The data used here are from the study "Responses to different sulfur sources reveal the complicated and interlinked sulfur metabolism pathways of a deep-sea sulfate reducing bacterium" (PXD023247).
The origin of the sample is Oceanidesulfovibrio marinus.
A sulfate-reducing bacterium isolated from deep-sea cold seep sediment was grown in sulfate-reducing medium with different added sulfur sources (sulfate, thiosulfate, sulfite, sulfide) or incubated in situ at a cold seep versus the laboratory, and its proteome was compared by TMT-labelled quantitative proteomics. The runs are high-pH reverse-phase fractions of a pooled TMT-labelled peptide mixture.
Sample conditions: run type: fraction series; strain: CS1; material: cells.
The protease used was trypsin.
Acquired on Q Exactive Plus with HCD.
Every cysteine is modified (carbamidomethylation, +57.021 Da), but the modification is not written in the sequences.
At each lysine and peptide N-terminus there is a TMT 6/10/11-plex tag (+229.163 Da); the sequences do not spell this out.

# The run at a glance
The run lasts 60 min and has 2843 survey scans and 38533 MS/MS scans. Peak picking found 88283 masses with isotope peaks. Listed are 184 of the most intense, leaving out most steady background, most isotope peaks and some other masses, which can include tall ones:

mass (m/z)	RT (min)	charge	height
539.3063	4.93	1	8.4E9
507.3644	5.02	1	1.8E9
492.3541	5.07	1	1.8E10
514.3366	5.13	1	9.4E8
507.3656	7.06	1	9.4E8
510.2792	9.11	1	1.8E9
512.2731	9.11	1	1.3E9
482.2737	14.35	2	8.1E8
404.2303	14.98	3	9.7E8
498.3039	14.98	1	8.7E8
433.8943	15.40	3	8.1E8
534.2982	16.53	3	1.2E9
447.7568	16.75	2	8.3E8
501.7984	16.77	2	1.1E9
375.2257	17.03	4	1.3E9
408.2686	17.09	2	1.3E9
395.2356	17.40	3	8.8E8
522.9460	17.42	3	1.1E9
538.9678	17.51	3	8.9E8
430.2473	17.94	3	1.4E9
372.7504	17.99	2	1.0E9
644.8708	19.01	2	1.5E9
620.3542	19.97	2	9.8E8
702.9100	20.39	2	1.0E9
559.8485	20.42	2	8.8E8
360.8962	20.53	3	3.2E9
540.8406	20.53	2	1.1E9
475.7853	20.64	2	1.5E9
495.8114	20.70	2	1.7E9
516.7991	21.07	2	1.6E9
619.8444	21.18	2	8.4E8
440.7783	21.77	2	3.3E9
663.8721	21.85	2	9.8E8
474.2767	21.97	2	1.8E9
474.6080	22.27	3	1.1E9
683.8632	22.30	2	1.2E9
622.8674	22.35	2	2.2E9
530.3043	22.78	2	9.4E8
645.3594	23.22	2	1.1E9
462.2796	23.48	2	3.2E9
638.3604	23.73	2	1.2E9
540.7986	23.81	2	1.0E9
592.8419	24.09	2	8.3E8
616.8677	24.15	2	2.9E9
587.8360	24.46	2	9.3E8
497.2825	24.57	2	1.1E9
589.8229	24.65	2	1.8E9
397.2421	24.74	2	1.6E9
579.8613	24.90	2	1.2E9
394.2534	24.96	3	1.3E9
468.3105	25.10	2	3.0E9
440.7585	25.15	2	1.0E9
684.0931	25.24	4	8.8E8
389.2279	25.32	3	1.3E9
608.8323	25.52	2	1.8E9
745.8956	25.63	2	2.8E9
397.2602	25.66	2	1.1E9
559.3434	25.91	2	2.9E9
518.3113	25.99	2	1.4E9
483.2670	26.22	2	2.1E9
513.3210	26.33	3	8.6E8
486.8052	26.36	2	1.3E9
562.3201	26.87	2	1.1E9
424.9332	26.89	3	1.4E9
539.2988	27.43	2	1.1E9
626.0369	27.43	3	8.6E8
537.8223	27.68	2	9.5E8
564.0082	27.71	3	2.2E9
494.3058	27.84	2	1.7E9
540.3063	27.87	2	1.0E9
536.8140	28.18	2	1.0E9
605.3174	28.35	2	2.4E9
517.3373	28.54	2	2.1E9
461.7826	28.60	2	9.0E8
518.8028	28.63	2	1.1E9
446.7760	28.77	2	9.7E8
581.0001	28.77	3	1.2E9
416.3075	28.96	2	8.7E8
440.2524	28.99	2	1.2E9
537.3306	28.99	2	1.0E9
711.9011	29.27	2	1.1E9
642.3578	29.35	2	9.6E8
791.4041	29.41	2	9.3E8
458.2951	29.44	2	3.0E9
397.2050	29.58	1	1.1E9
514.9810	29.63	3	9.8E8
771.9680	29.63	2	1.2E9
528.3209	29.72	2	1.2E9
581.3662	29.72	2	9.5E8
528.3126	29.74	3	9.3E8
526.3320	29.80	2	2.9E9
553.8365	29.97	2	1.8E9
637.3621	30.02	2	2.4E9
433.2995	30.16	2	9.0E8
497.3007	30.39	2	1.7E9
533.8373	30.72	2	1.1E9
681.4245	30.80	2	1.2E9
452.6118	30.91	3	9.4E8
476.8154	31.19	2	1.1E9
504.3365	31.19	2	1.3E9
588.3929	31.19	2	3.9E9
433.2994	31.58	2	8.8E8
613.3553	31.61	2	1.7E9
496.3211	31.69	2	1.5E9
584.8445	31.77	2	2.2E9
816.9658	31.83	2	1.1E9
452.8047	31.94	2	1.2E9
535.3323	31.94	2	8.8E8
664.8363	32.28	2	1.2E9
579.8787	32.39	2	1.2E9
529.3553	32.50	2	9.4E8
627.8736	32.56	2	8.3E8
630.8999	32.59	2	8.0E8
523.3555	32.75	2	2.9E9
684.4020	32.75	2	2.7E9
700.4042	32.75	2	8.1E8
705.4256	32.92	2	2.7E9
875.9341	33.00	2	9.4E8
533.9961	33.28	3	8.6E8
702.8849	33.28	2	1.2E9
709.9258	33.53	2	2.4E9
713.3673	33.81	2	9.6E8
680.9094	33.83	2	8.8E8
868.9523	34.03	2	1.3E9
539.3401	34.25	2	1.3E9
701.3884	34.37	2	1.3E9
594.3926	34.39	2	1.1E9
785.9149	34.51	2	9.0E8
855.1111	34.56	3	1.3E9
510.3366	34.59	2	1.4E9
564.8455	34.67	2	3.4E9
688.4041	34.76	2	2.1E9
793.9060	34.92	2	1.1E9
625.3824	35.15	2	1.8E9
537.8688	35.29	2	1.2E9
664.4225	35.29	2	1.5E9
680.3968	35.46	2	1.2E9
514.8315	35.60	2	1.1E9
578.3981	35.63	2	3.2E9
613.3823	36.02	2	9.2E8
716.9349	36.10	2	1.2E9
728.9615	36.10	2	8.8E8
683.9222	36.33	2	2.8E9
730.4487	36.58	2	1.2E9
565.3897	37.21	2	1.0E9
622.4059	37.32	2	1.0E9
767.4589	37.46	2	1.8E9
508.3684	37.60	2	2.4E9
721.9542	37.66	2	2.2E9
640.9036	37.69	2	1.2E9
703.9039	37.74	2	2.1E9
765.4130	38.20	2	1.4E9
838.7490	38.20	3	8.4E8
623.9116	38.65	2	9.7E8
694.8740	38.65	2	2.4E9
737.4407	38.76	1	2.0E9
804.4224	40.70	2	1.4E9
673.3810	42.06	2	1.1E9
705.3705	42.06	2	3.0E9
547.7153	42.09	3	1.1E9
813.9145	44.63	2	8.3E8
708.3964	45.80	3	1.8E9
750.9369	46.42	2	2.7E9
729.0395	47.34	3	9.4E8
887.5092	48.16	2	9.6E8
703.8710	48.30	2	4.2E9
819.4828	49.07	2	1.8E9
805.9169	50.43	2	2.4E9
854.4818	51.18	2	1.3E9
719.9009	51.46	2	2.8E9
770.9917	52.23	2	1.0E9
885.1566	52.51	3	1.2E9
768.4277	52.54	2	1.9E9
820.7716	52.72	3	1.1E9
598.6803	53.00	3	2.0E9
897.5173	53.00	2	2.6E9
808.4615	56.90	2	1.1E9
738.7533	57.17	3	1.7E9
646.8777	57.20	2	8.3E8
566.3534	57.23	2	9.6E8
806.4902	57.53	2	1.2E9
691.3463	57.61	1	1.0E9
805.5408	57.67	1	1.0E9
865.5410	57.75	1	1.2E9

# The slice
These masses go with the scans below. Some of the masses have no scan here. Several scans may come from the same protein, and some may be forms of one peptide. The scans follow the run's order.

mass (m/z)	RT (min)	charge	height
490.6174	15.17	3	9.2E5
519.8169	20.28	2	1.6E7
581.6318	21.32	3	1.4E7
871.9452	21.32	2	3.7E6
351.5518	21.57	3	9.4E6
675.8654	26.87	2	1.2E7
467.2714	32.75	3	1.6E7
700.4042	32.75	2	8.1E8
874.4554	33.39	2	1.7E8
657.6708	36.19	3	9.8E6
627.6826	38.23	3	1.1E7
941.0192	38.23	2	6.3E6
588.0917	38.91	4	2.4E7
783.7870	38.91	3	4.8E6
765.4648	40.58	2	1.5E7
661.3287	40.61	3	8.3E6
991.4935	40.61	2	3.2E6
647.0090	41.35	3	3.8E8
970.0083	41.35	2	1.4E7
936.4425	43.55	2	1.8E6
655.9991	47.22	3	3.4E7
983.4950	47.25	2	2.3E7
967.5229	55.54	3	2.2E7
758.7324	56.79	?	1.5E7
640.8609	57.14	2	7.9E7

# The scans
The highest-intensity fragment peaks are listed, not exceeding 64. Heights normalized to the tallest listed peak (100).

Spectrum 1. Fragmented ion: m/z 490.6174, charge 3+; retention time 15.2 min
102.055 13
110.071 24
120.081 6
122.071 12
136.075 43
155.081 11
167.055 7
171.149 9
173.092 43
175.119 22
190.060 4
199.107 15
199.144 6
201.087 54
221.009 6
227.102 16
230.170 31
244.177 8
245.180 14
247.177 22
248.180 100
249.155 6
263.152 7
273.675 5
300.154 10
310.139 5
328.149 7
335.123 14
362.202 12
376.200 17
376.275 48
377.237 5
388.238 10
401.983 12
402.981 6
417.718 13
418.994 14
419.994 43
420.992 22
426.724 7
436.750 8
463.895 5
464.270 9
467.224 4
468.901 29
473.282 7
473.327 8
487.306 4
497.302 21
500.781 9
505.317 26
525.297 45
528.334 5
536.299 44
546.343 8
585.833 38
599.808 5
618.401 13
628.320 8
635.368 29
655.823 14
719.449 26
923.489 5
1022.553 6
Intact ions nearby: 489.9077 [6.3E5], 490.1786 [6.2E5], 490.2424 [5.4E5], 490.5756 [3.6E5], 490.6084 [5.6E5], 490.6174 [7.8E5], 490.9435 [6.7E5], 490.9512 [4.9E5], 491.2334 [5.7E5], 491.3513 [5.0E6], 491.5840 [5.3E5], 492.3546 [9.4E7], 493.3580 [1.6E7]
Call: TGHPETLEK - 0.99
Peak annotations:
376.275 y1+
525.297 b3+
230.170 intact tag
505.317 y2+
719.449 y4+
110.071 imm H
497.302 a3+
376.200 b5++
618.401 y3+
102.055 imm E
417.718 b6-H2O++
388.238 b2+
464.270 y6-H2O++
328.149 int(PET)
263.152 b3++
426.724 b6++
310.139 int(PET-H2O)
487.306 y2-H2O+

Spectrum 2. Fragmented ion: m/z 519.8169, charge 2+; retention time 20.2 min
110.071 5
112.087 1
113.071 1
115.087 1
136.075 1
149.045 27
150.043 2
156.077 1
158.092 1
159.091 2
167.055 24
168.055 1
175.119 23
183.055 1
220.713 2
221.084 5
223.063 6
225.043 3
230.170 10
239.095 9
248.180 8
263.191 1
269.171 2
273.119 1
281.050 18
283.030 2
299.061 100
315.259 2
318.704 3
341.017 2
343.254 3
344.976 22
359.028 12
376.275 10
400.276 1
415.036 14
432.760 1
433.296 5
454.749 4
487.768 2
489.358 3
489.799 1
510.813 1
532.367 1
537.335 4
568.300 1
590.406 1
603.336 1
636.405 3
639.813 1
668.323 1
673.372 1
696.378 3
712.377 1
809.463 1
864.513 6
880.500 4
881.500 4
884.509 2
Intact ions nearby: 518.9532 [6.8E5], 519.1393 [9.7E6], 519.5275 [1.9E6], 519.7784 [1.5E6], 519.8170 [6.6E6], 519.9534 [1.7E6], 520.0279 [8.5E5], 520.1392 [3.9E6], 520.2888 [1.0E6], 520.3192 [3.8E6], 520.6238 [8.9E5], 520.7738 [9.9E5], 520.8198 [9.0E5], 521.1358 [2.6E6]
Call: IGHVLDR - 0.98
Peak annotations:
175.119 y1+
230.170 intact tag
864.513 b6+
110.071 imm H
537.335 b3+
696.378 y6+
318.704 b4++
343.254 b1+
636.405 b4+
315.259 a1+
510.813 parent-H2O++
273.119 y2-NH3+
158.092 y1-NH3+
400.276 b2+
432.760 b6++
112.087 imm R-NH3

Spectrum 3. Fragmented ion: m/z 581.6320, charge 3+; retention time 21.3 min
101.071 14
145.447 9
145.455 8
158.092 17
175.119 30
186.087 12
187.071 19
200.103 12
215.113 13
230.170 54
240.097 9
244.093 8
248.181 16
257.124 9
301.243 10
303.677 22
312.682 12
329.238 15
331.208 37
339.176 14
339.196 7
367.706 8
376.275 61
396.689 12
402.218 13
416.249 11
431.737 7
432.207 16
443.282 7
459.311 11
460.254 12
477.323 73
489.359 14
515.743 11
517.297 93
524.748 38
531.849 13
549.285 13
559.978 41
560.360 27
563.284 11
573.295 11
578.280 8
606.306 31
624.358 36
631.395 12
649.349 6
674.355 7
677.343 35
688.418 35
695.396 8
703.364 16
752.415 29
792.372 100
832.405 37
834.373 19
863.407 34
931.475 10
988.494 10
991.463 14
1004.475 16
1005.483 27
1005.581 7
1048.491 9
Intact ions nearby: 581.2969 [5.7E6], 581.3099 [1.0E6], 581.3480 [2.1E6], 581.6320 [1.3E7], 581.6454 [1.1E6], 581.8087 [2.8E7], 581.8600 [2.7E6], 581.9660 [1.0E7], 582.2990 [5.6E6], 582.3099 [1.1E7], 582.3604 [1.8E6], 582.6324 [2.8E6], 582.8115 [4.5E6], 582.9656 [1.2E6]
Call: GDFGADAQGAM(ox)TK - 0.99
Peak annotations:
792.372 b6+
477.323 y2+
376.275 y1+
230.170 intact tag
624.358 y3+
688.418 y5-CH4SO+
677.343 b5+
863.407 b7+
606.306 b4+
752.415 y5+
560.360 y3-CH4SO+
303.677 y3-H2O++
101.071 imm Q
991.463 b8+
402.218 b2+
549.285 b3+
312.682 y3++
631.395 y4-CH4SO+
459.311 y2-H2O+
1048.491 b9+
257.124 int(AQG)
695.396 y4+
244.093 int(GAD)
367.706 y5-H2O++
339.196 y4-H2O++
431.737 y6-H2O++
649.349 a5+

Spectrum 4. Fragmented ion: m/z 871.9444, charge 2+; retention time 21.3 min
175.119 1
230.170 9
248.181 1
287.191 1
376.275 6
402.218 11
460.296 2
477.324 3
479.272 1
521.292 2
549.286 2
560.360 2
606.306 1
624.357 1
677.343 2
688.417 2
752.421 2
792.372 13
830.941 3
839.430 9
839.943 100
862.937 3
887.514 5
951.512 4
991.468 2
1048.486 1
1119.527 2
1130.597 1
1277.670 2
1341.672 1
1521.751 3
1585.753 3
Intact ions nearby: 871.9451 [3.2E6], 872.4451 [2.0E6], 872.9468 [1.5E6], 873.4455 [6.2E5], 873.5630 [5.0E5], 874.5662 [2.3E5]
The same neutral mass as scan 3, in a different charge state and at about the same time. Recurring here: scan 3's b5+, b6+, b8+, b9+, y1+, y2+, y3+ and y5+.
Call: GDFGADAQGAM(ox)TK - 0.99
Peak annotations:
839.943 parent-CH4SO++
792.372 b6+
402.218 b2+
230.170 intact tag
376.275 y1+
887.514 y7-CH4SO+
951.512 y7+
862.937 parent-H2O++
477.324 y2+
688.417 y5-CH4SO+
991.468 b8+
1277.670 y11-CH4SO+
752.421 y5+
677.343 b5+
560.360 y3-CH4SO+
549.286 b3+
521.292 a3+
1119.527 b10+
460.296 y2-NH3+
1341.672 y11+
606.306 b4+
287.191 b1+
1130.597 y10-CH4SO+
1048.486 b9+
624.357 y3+

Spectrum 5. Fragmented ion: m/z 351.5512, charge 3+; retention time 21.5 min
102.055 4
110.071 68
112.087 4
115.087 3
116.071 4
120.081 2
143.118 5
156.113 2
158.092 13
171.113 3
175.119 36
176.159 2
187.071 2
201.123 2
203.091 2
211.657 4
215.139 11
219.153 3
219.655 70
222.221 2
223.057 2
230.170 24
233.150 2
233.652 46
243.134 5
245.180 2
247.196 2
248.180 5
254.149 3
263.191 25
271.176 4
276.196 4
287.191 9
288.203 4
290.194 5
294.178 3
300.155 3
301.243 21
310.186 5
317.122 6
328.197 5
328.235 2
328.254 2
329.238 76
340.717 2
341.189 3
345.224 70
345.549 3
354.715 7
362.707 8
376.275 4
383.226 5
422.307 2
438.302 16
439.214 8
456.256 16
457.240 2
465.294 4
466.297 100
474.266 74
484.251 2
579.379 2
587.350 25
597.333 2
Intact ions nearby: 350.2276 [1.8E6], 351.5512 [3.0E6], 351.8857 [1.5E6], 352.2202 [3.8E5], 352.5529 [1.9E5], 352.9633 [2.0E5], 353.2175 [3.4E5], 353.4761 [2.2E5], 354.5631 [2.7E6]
Call: VHLEGIR - 0.99
Peak annotations:
466.297 b2+
329.238 b1+
474.266 y4+
345.224 y3+
110.071 imm H
233.652 b2++
175.119 y1+
587.350 y5+
230.170 intact tag
301.243 a1+
456.256 y4-H2O+
438.302 a2+
158.092 y1-NH3+
215.139 int(LE-CO)
362.707 y6++
354.715 b4++
143.118 int(GI-CO)
328.197 y3-NH3+
383.226 b5++
290.194 b3++
243.134 int(LE)
102.055 imm E
112.087 imm R-NH3
288.203 y2+
271.176 y2-NH3+
300.155 int(LEG)
171.113 int(GI)
294.178 y5++
345.549 parent-H2O+++
457.240 y4-NH3+
579.379 b3+
187.071 int(EG)

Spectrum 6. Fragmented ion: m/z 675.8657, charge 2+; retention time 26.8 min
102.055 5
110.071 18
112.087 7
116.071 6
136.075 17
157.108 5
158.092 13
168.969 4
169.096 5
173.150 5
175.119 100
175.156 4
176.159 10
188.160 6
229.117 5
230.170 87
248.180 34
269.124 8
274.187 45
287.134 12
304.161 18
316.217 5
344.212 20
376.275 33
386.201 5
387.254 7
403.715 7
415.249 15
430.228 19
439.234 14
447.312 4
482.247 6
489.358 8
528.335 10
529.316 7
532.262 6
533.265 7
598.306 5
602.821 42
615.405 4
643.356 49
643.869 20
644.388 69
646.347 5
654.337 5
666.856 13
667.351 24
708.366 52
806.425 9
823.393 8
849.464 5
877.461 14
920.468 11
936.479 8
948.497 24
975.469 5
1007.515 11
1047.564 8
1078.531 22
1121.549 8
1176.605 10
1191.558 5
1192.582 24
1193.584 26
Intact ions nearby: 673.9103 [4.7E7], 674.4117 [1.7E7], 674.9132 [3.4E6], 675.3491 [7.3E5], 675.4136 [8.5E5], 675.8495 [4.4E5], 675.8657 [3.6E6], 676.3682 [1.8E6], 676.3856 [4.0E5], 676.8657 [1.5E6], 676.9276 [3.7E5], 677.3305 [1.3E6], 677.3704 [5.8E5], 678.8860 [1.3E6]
Call: NALDYAAVER - 0.99
Peak annotations:
175.119 y1+
230.170 intact tag
708.366 y6+
643.356 b4+
948.497 b7+
667.351 parent-NH3++
344.212 b1+
304.161 y2+
136.075 imm Y
415.249 b2+
877.461 b6+
666.856 parent-H2O++
158.092 y1-NH3+
287.134 y2-NH3+
1007.515 y9+
1176.605 b9+
528.335 b3+
806.425 b5+
1047.564 b8+
936.479 y8+
823.393 y7+
387.254 a2+
112.087 imm R-NH3
849.464 a6+
316.217 a1+
386.201 y3-NH3+
229.117 int(LD)
157.108 y1-H2O+
102.055 imm E

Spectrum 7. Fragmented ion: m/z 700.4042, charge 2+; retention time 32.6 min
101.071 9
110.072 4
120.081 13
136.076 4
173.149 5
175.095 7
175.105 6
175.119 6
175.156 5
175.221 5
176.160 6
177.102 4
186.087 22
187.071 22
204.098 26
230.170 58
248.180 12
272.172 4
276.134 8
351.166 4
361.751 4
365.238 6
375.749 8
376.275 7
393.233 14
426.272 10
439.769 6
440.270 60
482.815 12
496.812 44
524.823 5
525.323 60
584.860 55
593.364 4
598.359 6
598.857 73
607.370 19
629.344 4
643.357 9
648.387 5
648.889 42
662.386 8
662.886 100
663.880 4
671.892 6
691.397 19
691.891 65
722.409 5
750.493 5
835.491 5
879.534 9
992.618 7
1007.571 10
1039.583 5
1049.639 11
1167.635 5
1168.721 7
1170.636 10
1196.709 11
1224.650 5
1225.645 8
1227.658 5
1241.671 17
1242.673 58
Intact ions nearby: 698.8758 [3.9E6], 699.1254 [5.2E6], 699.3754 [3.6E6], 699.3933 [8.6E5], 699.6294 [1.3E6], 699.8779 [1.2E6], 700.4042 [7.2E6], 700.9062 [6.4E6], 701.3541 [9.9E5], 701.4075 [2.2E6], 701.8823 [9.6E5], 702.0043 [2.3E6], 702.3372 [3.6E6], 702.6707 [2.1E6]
Call: YKELGFQG - 0.99
Peak annotations:
662.886 b7++
598.857 b6++
691.891 parent-NH3++
525.323 b5++
230.170 intact tag
496.812 b4++
204.098 y2+
187.071 y2-NH3+
186.087 y2-H2O+
691.397 parent-H2O++
393.233 b1+
120.081 imm F
1196.709 b6+
1049.639 b5+
1007.571 y7+
101.071 imm Q
879.534 b3+
276.134 int(FQ)
992.618 b4+
365.238 a1+
750.493 b2+
136.076 imm Y
351.166 y3+

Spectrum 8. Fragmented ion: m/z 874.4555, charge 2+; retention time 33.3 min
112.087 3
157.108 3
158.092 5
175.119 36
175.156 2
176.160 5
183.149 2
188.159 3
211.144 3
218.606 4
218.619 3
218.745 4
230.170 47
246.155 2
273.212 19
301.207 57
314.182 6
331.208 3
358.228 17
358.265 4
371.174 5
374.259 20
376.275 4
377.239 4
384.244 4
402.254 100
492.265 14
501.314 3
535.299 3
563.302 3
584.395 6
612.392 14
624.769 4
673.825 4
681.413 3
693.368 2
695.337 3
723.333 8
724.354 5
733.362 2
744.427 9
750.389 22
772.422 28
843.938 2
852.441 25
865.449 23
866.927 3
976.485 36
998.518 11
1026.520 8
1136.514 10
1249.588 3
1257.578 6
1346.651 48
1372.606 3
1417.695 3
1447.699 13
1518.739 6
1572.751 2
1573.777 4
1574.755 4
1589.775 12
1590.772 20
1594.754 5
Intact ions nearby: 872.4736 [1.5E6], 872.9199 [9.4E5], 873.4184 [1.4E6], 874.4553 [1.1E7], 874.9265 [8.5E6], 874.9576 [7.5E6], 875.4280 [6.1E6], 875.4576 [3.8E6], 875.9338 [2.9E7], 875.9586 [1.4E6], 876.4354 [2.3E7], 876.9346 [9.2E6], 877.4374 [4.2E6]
Call: ATPLCPEGGTGFGVR - 0.99
Peak annotations:
402.254 b2+
301.207 b1+
1346.651 y13+
230.170 intact tag
976.485 y10+
175.119 y1+
772.422 b5+
865.449 parent-H2O++
750.389 y8+
374.259 a2+
273.212 a1+
612.392 b4+
1447.699 y14+
998.518 b7+
1136.514 y11+
744.427 a5+
314.182 y3-NH3+
584.395 a4+
724.354 y14++
158.092 y1-NH3+
371.174 int(PLC)
1573.777 b14+
384.244 b2-H2O+
673.825 y13++
211.144 int(PL)
535.299 y5+
331.208 y3+
1249.588 y12+
112.087 imm R-NH3
1417.695 b12+
157.108 y1-H2O+
733.362 y8-NH3+
183.149 int(PL-CO)
693.368 y7+

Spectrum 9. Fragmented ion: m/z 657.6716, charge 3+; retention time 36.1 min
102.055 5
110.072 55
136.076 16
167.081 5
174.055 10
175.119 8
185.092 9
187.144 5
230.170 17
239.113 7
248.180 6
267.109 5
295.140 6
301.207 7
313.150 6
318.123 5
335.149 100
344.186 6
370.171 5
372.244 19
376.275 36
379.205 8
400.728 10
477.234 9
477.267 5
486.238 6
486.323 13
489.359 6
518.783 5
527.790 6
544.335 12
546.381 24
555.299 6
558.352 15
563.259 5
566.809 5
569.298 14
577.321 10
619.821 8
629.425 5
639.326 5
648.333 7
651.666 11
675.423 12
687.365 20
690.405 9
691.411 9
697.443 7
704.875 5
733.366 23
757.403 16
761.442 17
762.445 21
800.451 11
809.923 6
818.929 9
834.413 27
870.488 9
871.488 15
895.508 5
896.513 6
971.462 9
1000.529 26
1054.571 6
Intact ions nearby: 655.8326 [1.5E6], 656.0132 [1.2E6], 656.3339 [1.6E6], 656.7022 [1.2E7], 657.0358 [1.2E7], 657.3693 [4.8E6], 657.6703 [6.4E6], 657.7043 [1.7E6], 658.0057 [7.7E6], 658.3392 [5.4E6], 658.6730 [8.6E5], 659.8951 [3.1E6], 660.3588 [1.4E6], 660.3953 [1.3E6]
Call: AAPW(diox)LAEHTGLLDCR - 0.90
Peak annotations:
335.149 y2+
110.072 imm H
834.413 y7+
1000.529 b7+
733.366 y6+
687.365 b4+
372.244 b2+
230.170 intact tag
871.488 b6+
569.298 b8++
651.666 parent-H2O+++
800.451 b5+
477.234 y8-H2O++
818.929 b13++
619.821 b9++
175.119 y1+
648.333 b10++
301.207 b1+
239.113 int(HT)
486.238 y8++
809.923 b13-H2O++
102.055 imm E
267.109 int(EH)
563.259 y4+
704.875 b11++
318.123 y2-NH3+
639.326 b10-H2O++

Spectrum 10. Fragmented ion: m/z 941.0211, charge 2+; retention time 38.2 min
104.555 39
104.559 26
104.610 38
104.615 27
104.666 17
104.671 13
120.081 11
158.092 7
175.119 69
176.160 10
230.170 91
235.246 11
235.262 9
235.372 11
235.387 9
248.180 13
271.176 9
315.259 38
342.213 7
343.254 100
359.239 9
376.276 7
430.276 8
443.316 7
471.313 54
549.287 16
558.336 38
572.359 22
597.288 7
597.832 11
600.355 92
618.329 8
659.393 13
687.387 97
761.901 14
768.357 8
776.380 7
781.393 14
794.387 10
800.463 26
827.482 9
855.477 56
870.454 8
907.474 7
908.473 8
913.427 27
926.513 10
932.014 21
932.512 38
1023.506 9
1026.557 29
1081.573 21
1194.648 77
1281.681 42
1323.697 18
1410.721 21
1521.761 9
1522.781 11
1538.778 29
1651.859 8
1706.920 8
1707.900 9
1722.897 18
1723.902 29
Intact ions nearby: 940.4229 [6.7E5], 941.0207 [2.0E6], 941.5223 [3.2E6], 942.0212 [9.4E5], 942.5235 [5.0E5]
Call: LQESPAPELEQAALR - 0.99
Peak annotations:
343.254 b1+
687.387 b4+
600.355 b3+
230.170 intact tag
1194.648 b9+
175.119 y1+
855.477 b6+
471.313 b2+
1281.681 y12+
558.336 y5+
315.259 a1+
932.512 parent-NH3++
1538.778 y14+
1026.557 y9+
800.463 y7+
572.359 a3+
932.014 parent-H2O++
1410.721 y13+
1081.573 b8+
1323.697 b10+
659.393 a4+
597.832 y11++
1522.781 b12+
1521.761 y14-NH3+
271.176 y2-NH3+
359.239 y3+
827.482 a6+
1706.920 b14+
430.276 y4+
443.316 a2+
158.092 y1-NH3+
342.213 y3-NH3+
597.288 int(PELEQ)

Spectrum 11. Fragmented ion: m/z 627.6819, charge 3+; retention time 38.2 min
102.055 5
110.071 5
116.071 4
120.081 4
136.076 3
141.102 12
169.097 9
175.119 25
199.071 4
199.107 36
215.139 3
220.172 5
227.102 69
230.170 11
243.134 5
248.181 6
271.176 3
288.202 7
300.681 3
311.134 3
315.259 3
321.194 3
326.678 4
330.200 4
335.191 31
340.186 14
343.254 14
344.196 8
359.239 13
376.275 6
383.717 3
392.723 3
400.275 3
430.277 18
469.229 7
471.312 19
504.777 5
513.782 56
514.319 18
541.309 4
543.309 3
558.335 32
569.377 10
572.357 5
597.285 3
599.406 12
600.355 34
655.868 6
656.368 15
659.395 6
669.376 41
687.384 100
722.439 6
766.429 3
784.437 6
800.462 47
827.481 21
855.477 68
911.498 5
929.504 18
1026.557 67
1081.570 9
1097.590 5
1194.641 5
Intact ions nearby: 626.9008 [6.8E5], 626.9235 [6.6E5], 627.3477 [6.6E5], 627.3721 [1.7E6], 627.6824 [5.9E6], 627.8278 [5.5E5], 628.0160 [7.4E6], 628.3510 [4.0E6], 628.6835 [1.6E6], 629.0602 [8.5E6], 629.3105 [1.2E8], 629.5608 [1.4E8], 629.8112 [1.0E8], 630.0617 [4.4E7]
The same neutral mass as scan 10, at another charge and at about the same time. Shared peaks include scan 10's b6+, b8+, y1+, y3+, y4+, y5+, y7+ and y9+.
Call: LQESPAPELEQAALR - 0.99
Peak annotations:
687.384 b4+
227.102 int(PE)
855.477 b6+
1026.557 y9+
513.782 y9++
800.462 y7+
669.376 b4-H2O+
199.107 int(PE-CO)
600.355 b3+
558.335 y5+
175.119 y1+
827.481 a6+
471.312 b2+
929.504 y8+
430.277 y4+
340.186 int(PEL)
343.254 b1+
359.239 y3+
141.102 int(PA-CO)
230.170 intact tag
1081.570 b8+
169.097 int(PA)
344.196 y6++
469.229 int(PELE)
288.202 y2+
784.437 b5+
659.395 a4+
1097.590 y10+
504.777 y9-H2O++
243.134 int(EL)
572.357 a3+
911.498 y8-H2O+
102.055 imm E
541.309 y5-NH3+
315.259 a1+
215.139 int(EL-CO)
597.285 int(PELEQ)
766.429 b5-H2O+
271.176 y2-NH3+

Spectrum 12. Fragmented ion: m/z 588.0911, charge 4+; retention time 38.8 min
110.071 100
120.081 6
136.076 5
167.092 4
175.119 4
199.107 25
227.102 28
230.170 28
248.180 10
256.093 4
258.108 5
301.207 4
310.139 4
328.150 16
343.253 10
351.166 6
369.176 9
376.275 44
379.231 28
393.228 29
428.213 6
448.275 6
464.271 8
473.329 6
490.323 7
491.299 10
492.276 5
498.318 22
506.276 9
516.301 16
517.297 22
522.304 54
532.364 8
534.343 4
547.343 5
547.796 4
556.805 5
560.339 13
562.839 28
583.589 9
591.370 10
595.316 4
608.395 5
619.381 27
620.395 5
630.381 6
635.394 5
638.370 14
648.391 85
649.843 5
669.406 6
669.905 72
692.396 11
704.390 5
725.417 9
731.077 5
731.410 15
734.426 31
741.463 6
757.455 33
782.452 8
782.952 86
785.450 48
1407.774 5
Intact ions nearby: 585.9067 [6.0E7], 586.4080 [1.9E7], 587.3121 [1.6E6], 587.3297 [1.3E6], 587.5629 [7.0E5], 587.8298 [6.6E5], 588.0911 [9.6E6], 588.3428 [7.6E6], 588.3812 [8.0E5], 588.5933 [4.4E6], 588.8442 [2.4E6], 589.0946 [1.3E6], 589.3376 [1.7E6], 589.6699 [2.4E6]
Call: LFTGHPETLEKFDK - 0.99
Peak annotations:
110.071 imm H
782.952 y9++
648.391 b4+
669.905 y7++
522.304 y9+++
785.450 b5+
376.275 y1+
757.455 a5+
734.426 y8++
393.228 b5++
562.839 y5++
227.102 int(PE)
230.170 intact tag
619.381 y6++
199.107 int(PE-CO)
498.318 y4++
328.150 int(PET)
638.370 y3+
591.370 b3+
343.253 b1+
491.299 y2+
725.417 y8-H2O++
506.276 b7++
583.589 parent-H2O++++
490.323 b2+
120.081 imm F
630.381 b4-H2O+
620.395 a4+
556.805 b8++
547.796 b8-H2O++
310.139 int(PET-H2O)

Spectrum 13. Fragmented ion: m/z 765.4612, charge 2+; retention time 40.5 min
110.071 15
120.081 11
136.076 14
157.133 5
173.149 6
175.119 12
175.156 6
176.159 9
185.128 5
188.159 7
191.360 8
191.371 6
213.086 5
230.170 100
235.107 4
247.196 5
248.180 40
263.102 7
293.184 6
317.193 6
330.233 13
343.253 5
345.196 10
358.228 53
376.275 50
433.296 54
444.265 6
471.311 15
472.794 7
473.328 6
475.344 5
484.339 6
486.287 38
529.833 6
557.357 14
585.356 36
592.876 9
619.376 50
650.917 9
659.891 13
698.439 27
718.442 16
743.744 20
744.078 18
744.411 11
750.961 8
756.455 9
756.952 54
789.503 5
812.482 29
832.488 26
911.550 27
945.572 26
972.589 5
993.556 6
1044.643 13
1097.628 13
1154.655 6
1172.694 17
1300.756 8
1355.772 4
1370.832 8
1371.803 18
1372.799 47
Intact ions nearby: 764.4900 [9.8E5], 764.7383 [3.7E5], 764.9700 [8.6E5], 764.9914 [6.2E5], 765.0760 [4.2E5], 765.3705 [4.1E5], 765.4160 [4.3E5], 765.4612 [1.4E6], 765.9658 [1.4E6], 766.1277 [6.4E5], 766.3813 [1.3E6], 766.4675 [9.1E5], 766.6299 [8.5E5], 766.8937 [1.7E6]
Call: QQVLNVWGK - 0.99
Peak annotations:
230.170 intact tag
756.952 parent-NH3++
433.296 y2+
358.228 b1+
376.275 y1+
619.376 y3+
486.287 b2+
585.356 b3+
812.482 b5+
698.439 b4+
911.550 b6+
945.572 y6+
832.488 y5+
1172.694 y8+
718.442 y4+
557.357 a3+
330.233 a1+
1097.628 b7+
1044.643 y7+
756.455 parent-H2O++
1154.655 b8+

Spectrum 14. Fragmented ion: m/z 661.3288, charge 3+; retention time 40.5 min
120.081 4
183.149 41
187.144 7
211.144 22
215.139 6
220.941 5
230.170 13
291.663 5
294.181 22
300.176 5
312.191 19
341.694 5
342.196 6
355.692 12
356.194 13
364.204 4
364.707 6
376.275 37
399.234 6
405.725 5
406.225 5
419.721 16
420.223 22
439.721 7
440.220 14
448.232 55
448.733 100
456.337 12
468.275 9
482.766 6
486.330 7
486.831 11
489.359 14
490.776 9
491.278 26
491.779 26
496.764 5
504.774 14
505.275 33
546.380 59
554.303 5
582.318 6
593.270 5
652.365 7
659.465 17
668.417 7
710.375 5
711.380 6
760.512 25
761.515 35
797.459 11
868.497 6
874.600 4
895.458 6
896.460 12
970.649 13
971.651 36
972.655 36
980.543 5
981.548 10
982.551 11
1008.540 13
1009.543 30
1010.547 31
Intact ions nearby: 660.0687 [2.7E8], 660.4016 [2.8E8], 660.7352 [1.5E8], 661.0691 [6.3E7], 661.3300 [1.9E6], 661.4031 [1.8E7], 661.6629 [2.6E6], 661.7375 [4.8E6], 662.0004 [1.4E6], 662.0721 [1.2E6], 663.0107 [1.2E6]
Call: LLPDEAATDSFAEM(ox)AR - 0.90
Peak annotations:
230.170 intact tag
456.337 b2+
797.459 b5+
668.417 b4+
868.497 b6+
593.270 y5+
120.081 imm F
Apparently also in the isolation window: THNQQGLPITLGLK (3+, m/z 660.07): y1+ 376.275, b2+ 468.275, y2+ 489.359, y3+ 546.380, b3+ 582.318, y4+ 659.465, b4+ 710.375, y5+ 760.512, b6+ 895.458, y7+ 970.649, b7+ 1008.540

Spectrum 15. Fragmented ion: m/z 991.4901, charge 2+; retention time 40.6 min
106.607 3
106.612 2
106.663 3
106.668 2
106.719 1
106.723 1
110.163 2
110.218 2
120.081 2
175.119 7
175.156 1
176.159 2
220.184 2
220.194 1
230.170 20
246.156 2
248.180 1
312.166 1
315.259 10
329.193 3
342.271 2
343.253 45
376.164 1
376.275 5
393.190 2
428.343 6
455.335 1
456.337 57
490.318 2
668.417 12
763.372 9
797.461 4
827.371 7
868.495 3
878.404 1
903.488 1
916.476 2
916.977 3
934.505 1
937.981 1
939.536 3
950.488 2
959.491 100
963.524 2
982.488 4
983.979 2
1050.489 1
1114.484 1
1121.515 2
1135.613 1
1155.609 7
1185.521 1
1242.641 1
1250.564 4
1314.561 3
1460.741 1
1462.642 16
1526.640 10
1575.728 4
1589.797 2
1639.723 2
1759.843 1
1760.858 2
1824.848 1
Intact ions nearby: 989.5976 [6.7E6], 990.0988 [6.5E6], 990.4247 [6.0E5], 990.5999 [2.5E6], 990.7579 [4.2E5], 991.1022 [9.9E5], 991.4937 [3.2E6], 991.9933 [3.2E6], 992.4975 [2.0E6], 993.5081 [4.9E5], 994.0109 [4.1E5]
Same neutral mass as scan 14, at another charge and at about the same time. The peaks in common include scan 14's b2+, b4+, b5+ and b6+.
Call: LLPDEAATDSFAEM(ox)AR - 0.99
Peak annotations:
959.491 parent-CH4SO++
456.337 b2+
343.253 b1+
230.170 intact tag
1462.642 y14-CH4SO+
668.417 b4+
315.259 a1+
1526.640 y14+
763.372 y7-CH4SO+
827.371 y7+
175.119 y1+
1155.609 b9+
428.343 a2+
1250.564 y12-CH4SO+
797.461 b5+
1575.728 y15-CH4SO+
982.488 parent-H2O++
1314.561 y12+
329.193 y3-CH4SO+
939.536 b7+
868.495 b6+
393.190 y3+
1639.723 y15+
246.156 y2+
1121.515 y11-CH4SO+
1589.797 b13+
120.081 imm F
376.164 y3-NH3+
1460.741 b12+
1114.484 y10+
1185.521 y11+
1242.641 b10+
878.404 y8-CH4SO+
1050.489 y10-CH4SO+

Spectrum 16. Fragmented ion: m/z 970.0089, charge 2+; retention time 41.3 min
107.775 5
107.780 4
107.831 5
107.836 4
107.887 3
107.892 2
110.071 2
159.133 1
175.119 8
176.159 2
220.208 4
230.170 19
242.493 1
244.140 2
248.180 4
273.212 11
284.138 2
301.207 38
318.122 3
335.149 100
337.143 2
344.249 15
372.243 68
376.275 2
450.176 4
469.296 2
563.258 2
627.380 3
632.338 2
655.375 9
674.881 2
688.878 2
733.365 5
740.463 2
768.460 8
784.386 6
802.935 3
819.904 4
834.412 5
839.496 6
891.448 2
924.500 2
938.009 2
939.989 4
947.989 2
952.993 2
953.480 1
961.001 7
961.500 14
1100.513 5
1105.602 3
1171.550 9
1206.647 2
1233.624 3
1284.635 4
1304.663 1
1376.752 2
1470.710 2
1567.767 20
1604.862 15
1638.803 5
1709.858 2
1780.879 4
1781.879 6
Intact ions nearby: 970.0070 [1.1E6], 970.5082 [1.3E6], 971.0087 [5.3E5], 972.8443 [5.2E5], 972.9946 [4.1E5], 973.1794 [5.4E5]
Relative to scan 9, this peptide measures about 31.99 Da lighter. Shared peaks include that scan's b1+, b2+, y1+, y2+, y4+, y6+ and y7+. Moved by the same mass, divided by the ion's charge: scan 9's b4+ to 655.375, b5+ to 768.460, b6+ to 839.496, b10++ to 632.338, b11++ to 688.878.
Call: AAPWLAEHTGLLDCR - 0.99
Peak annotations:
335.149 y2+
372.243 b2+
301.207 b1+
1567.767 y13+
230.170 intact tag
344.249 a2+
1604.862 b13+
961.500 parent-NH3++
273.212 a1+
655.375 b4+
1171.550 y10+
175.119 y1+
768.460 b5+
961.001 parent-H2O++
839.496 b6+
784.386 y13++
733.365 y6+
1638.803 y14+
1100.513 y9+
834.412 y7+
819.904 y14++
1284.635 y11+
450.176 y3+
627.380 a4+
1105.602 b8+
802.935 b13++
318.122 y2-NH3+
740.463 a5+
469.296 b3+
688.878 b11++
563.258 y4+
632.338 b10++
1206.647 b9+
1470.710 y12+
110.071 imm H
284.138 int(PW)
1376.752 b11+

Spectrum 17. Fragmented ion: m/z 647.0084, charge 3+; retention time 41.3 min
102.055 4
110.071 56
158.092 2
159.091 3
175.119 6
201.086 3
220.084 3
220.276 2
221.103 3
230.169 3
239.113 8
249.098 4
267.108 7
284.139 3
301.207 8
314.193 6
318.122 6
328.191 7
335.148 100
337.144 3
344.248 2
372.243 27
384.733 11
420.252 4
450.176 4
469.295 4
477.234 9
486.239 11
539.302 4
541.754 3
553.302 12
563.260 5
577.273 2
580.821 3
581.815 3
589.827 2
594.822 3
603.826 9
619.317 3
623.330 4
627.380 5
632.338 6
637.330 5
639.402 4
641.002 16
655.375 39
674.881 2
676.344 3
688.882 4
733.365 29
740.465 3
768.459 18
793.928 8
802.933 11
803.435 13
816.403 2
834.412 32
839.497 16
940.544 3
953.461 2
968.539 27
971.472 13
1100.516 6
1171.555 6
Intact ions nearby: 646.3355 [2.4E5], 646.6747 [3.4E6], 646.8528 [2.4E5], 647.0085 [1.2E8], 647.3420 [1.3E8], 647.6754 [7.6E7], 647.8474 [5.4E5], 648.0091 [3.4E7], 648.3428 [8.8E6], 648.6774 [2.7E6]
The same neutral mass as scan 16, at another charge and at about the same time. Shared peaks include scan 16's y1+, y2+, y3+, y4+, y6+, y7+, y9+ and y10+.
Call: AAPWLAEHTGLLDCR - 0.99
Peak annotations:
335.148 y2+
110.071 imm H
655.375 b4+
834.412 y7+
733.365 y6+
968.539 b7+
372.243 b2+
768.459 b5+
641.002 parent-H2O+++
839.497 b6+
971.472 y8+
803.435 b13++ M+1
553.302 b8++
802.933 b13++
486.239 y8++
477.234 y8-H2O++
603.826 b9++
301.207 b1+
239.113 int(HT)
793.928 b13-H2O++
267.108 int(EH)
1171.555 y10+
1100.516 y9+
318.122 y2-NH3+
175.119 y1+
632.338 b10++
627.380 a4+
563.260 y4+
469.295 b3+
623.330 b10-H2O++
688.882 b11++
102.055 imm E
450.176 y3+
249.098 int(EH-H2O)
221.103 int(HT-H2O)
740.465 a5+
940.544 a7+
230.169 intact tag
676.344 y5+
201.086 int(AE)
541.754 y9-H2O++
594.822 b9-H2O++
284.139 int(PW)
159.091 imm W
577.273 y10-H2O++
158.092 y1-NH3+
816.403 y7-H2O+
344.248 a2+
953.461 y8-H2O+

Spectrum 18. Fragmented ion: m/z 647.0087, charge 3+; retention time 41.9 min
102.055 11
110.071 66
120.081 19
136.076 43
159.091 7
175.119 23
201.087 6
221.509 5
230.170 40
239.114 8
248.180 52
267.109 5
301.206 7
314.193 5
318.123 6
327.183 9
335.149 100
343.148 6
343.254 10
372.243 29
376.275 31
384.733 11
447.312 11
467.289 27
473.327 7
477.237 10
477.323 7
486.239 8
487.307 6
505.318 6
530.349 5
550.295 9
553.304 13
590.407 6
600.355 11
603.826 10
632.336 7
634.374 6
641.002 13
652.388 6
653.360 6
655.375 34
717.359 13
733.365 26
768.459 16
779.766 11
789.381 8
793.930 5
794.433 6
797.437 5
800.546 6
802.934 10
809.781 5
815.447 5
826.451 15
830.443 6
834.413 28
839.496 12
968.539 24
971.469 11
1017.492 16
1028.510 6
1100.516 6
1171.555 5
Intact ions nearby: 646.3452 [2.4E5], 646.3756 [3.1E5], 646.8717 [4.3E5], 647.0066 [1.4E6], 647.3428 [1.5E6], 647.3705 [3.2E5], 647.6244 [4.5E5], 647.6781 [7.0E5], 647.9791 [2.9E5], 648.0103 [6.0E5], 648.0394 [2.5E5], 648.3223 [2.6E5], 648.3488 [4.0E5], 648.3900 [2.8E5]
The same precursor as scan 17. Shared peaks include scan 17's y1+, y2+, y6+, y7+, y8+, y8++, y9+ and y10+.
Call: AAPWLAEHTGLLDCR - 0.99
Peak annotations:
335.149 y2+
110.071 imm H
230.170 intact tag
655.375 b4+
372.243 b2+
834.413 y7+
733.365 y6+
968.539 b7+
175.119 y1+
768.459 b5+
553.304 b8++
641.002 parent-H2O+++
839.496 b6+
971.469 y8+
102.055 imm E
603.826 b9++
802.934 b13++
477.237 y8-H2O++
486.239 y8++
239.114 int(HT)
159.091 imm W
301.206 b1+
632.336 b10++
794.433 b13-H2O++ M+1
318.123 y2-NH3+
1100.516 y9+
201.087 int(AE)
267.109 int(EH)
1171.555 y10+
793.930 b13-H2O++

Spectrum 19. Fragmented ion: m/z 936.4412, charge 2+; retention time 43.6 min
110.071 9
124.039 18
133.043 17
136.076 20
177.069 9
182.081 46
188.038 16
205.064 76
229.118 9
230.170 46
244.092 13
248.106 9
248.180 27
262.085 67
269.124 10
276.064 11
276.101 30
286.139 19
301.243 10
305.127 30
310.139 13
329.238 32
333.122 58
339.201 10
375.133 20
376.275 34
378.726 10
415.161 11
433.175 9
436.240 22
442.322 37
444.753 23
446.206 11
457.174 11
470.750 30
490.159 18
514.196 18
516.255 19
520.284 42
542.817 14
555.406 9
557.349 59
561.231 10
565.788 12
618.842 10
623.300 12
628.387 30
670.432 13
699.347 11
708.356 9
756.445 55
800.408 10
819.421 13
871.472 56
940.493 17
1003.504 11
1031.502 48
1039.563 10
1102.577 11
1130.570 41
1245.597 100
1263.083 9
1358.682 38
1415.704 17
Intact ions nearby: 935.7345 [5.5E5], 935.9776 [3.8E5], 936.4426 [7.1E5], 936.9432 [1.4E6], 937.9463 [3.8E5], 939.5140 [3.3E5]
Call: VLDAQDCVDLGM(ox)GAY - 0.99
Peak annotations:
1245.597 b9+
205.064 int(GM(ox))
262.085 int(GM(ox)G)
557.349 b3+
333.122 int(GM(ox)GA)
871.472 b6+
756.445 b5+
1031.502 b7+
230.170 intact tag
182.081 y1+
1130.570 b8+
1358.682 b10+
442.322 b2+
329.238 b1+
276.101 int(M(ox)GA)
628.387 b4+
136.076 imm Y
375.133 int(DCV)
286.139 int(DLG)
490.159 int(DCVD)
514.196 y5+
133.043 imm C(cam)
1415.704 b11+
310.139 y3+
244.092 int(QD)
276.064 int(DC)
1003.504 a7+
457.174 y4+
1102.577 a8+
301.243 a1+
229.118 int(LD)
433.175 int(DLGM(ox))
177.069 int(GM(ox)-CO)

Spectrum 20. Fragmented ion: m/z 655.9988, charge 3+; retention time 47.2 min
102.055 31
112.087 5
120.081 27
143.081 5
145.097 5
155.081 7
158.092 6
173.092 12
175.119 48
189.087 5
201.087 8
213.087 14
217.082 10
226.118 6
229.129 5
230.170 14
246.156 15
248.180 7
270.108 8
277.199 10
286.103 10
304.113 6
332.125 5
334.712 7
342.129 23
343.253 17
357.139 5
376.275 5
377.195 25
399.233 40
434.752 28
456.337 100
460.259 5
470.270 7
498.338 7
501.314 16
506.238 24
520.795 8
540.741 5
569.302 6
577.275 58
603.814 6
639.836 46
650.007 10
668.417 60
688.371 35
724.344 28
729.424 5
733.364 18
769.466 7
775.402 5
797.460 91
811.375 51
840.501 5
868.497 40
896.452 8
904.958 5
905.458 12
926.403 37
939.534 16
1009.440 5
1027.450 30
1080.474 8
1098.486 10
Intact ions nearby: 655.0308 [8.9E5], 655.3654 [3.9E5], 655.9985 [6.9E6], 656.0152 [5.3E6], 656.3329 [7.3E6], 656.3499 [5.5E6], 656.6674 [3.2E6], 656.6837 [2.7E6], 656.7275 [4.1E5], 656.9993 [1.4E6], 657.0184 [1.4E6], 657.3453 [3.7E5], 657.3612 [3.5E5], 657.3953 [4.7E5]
Relative to scan 14, this peptide measures about 15.99 Da lighter. Recurring here: scan 14's b2+, b4+, b5+ and b6+. Shifted by that mass: that scan's y5+ to 577.275.
Call: LLPDEAATDSFAEMAR - 0.99
Peak annotations:
456.337 b2+
797.460 b5+
668.417 b4+
577.275 y5+
811.375 y7+
175.119 y1+
868.497 b6+
926.403 y8+
102.055 imm E
1027.450 y9+
724.344 y6+
120.081 imm F
377.195 y3+
506.238 y4+
342.129 int(PDE)
343.253 b1+
939.534 b7+
246.156 y2+
213.087 int(PD)
230.170 intact tag
173.092 int(AT)
286.103 int(TDS-H2O)
217.082 int(TD)
1098.486 y10+
1080.474 y10-H2O+
201.087 int(EA)
155.081 int(AT-H2O)
769.466 a5+
304.113 int(TDS)
158.092 y1-NH3+
145.097 int(AT-CO)
143.081 int(AA)
112.087 imm R-NH3
189.087 int(TD-CO)
332.125 int(AEM)
840.501 a6+
1009.440 y9-H2O+
229.129 y2-NH3+
540.741 y10-H2O++

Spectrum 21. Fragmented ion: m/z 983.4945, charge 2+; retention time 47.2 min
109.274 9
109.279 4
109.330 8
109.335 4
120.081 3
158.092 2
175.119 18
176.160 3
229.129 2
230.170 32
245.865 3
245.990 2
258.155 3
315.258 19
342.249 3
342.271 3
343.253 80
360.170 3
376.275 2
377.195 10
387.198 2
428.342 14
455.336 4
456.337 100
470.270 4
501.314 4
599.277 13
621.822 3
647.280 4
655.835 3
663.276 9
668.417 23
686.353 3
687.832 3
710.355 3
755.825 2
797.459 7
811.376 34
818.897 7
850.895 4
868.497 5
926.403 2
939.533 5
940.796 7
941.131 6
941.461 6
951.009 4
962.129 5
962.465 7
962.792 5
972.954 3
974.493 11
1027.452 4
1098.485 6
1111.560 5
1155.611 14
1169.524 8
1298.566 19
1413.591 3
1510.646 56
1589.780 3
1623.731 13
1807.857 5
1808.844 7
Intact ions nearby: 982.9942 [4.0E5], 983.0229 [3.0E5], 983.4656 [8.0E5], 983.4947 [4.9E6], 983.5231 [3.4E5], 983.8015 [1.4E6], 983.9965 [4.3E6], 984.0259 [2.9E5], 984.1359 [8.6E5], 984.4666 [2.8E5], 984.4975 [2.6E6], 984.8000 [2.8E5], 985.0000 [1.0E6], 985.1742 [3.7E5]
The same neutral mass as scan 20, at another charge and at about the same time. Recurring here: that scan's b6+, b7+, y1+, y3+, y7+, y8+, y9+ and y10+.
Call: LLPDEAATDSFAEMAR - 0.99
Peak annotations:
456.337 b2+
343.253 b1+
1510.646 y14+
811.376 y7+
230.170 intact tag
668.417 b4+
1298.566 y12+
315.258 a1+
175.119 y1+
428.342 a2+
1155.611 b9+
1623.731 y15+
974.493 parent-H2O++
377.195 y3+
1169.524 y11+
797.459 b5+
1098.485 y10+
939.533 b7+
868.497 b6+
1027.452 y9+
120.081 imm F
1589.780 b13+
1413.591 y13+
360.170 y3-NH3+
229.129 y2-NH3+
926.403 y8+
755.825 y14++
158.092 y1-NH3+

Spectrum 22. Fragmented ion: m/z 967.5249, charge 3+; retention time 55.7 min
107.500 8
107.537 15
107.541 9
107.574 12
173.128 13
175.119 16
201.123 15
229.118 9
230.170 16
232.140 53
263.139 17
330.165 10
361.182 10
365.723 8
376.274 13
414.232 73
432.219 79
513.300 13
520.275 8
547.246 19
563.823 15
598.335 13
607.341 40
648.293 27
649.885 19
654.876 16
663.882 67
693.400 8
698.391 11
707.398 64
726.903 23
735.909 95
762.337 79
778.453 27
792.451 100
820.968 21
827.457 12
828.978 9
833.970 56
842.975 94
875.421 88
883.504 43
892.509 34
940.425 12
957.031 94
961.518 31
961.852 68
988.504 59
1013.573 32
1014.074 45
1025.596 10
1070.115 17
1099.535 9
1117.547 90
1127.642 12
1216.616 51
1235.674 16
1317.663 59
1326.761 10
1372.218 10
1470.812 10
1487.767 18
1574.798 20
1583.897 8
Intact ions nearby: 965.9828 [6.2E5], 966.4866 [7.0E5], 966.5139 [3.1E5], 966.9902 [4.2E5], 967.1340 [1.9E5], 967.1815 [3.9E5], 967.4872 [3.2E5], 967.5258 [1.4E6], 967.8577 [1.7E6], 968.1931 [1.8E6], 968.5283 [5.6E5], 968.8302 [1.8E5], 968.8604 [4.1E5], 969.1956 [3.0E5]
Call: ATRPGDVVTSLSGLTVEILNTDAEGR - 0.99
Peak annotations:
792.451 b14++
735.909 b13++
957.031 b17++
842.975 b15++
1117.547 y10+
875.421 y8+
762.337 y7+
432.219 y4+
414.232 b6++
961.852 parent-NH3+++
663.882 b11++
707.398 b12++
988.504 y9+
1317.663 y12+
833.970 b15-H2O++
232.140 y2+
1216.616 y11+
1014.074 b18++ M+1
883.504 b16-H2O++
607.341 b10++
892.509 b16++
1013.573 b18++
961.518 parent-H2O+++
648.293 y6+
726.903 b13-H2O++
1574.798 y15+
547.246 y5+
1487.767 y14+
1070.115 b19++
175.119 y1+
230.170 intact tag
654.876 b11-H2O++
201.123 int(VT)
563.823 b9++
513.300 b8++
598.335 b10-H2O++
173.128 int(VT-CO)
827.457 b6+
698.391 b12-H2O++
1470.812 b13+
330.165 int(TVE)
361.182 y3+
1326.761 b11+
1025.596 b8+
229.118 int(VE)
1099.535 y10-H2O+
1583.897 b14+

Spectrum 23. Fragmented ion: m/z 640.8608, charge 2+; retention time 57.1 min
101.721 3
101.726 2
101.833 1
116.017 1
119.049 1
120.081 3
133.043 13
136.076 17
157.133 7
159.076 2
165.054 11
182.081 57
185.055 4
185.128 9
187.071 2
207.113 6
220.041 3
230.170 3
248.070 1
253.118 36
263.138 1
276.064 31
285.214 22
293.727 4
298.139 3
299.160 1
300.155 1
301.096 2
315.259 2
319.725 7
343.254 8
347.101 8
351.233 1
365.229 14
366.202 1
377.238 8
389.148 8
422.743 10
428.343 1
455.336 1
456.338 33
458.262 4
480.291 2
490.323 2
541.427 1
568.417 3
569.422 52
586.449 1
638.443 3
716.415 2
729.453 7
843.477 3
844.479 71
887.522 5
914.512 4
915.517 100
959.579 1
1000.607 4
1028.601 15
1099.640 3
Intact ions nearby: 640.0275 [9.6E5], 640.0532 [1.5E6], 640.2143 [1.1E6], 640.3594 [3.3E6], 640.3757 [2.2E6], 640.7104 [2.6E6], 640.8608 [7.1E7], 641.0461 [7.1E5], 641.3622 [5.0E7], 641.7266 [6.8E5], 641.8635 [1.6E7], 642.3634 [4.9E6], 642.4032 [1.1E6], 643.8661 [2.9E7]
Call: LLLCDALAY - 0.99
Peak annotations:
915.517 b6+
844.479 b5+
182.081 y1+
569.422 b3+
253.118 y2+
456.338 b2+
276.064 int(CD)
136.076 imm Y
1028.601 b7+
133.043 imm C(cam)
185.128 int(AL)
343.254 b1+
389.148 int(LCD)
347.101 int(CDA)
729.453 b4+
157.133 int(AL-CO)
887.522 a6+
1000.607 a7+
230.170 intact tag
1099.640 b8+
187.071 int(DA)
159.076 int(DA-CO)
315.259 a1+
300.155 int(DAL)
428.343 a2+
541.427 a3+
366.202 y3+
248.070 int(CD-CO)

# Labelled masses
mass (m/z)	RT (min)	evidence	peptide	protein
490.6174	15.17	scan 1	TGHPETLEK	MB of Equus caballus, a contaminant
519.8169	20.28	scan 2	IGHVLDR	malQ
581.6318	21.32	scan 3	GDFGADAQGAM(ox)TK	MB of Equus caballus, a contaminant
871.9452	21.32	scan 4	GDFGADAQGAM(ox)TK	MB of Equus caballus, a contaminant
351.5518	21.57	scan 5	VHLEGIR	malQ
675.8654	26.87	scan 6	NALDYAAVER	malQ
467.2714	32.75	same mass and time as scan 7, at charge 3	YKELGFQG	MB of Equus caballus, a contaminant
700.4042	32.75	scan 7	YKELGFQG	MB of Equus caballus, a contaminant
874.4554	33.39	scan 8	ATPLCPEGGTGFGVR	pepA
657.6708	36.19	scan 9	AAPW(diox)LAEHTGLLDCR	pepA
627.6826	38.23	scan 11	LQESPAPELEQAALR	pepA
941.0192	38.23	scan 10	LQESPAPELEQAALR	pepA
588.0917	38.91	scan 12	LFTGHPETLEKFDK	MB of Equus caballus, a contaminant
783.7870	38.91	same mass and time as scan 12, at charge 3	LFTGHPETLEKFDK	MB of Equus caballus, a contaminant
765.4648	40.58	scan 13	QQVLNVWGK	MB of Equus caballus, a contaminant
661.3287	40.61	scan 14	LLPDEAATDSFAEM(ox)AR	malQ
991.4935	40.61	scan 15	LLPDEAATDSFAEM(ox)AR	malQ
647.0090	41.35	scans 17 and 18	AAPWLAEHTGLLDCR	pepA
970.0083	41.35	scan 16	AAPWLAEHTGLLDCR	pepA
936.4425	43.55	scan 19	VLDAQDCVDLGM(ox)GAY	pepA
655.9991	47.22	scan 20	LLPDEAATDSFAEMAR	malQ
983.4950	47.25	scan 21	LLPDEAATDSFAEMAR	malQ
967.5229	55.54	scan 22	ATRPGDVVTSLSGLTVEILNTDAEGR	pepA
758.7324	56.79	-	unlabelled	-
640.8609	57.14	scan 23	LLLCDALAY	pepA

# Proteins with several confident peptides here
- Scans 1, 3, 4, 7, 12 and 13: 5 peptides of Myoglobin (MB, P68082, Equus caballus), a common contaminant. These scans cover residues 9-17, 33-46, 122-134 and 147-154 of its 154 residues.
- Scans 2, 5, 6, 14, 15, 20 and 21: 4 peptides of 4-alpha-glucanotransferase (malQ, A0A6P1ZKN4). These scans cover residues 98-107, 283-289, 428-434 and 474-489 of its 498 residues.
- Scans 8, 9, 10, 11, 16, 17, 18, 19, 22 and 23: 6 peptides of Probable cytosol aminopeptidase (pepA, A0ABX6NJZ2). These scans cover residues 52-66, 191-205, 249-263, 358-392 and 505-519 of its 530 residues.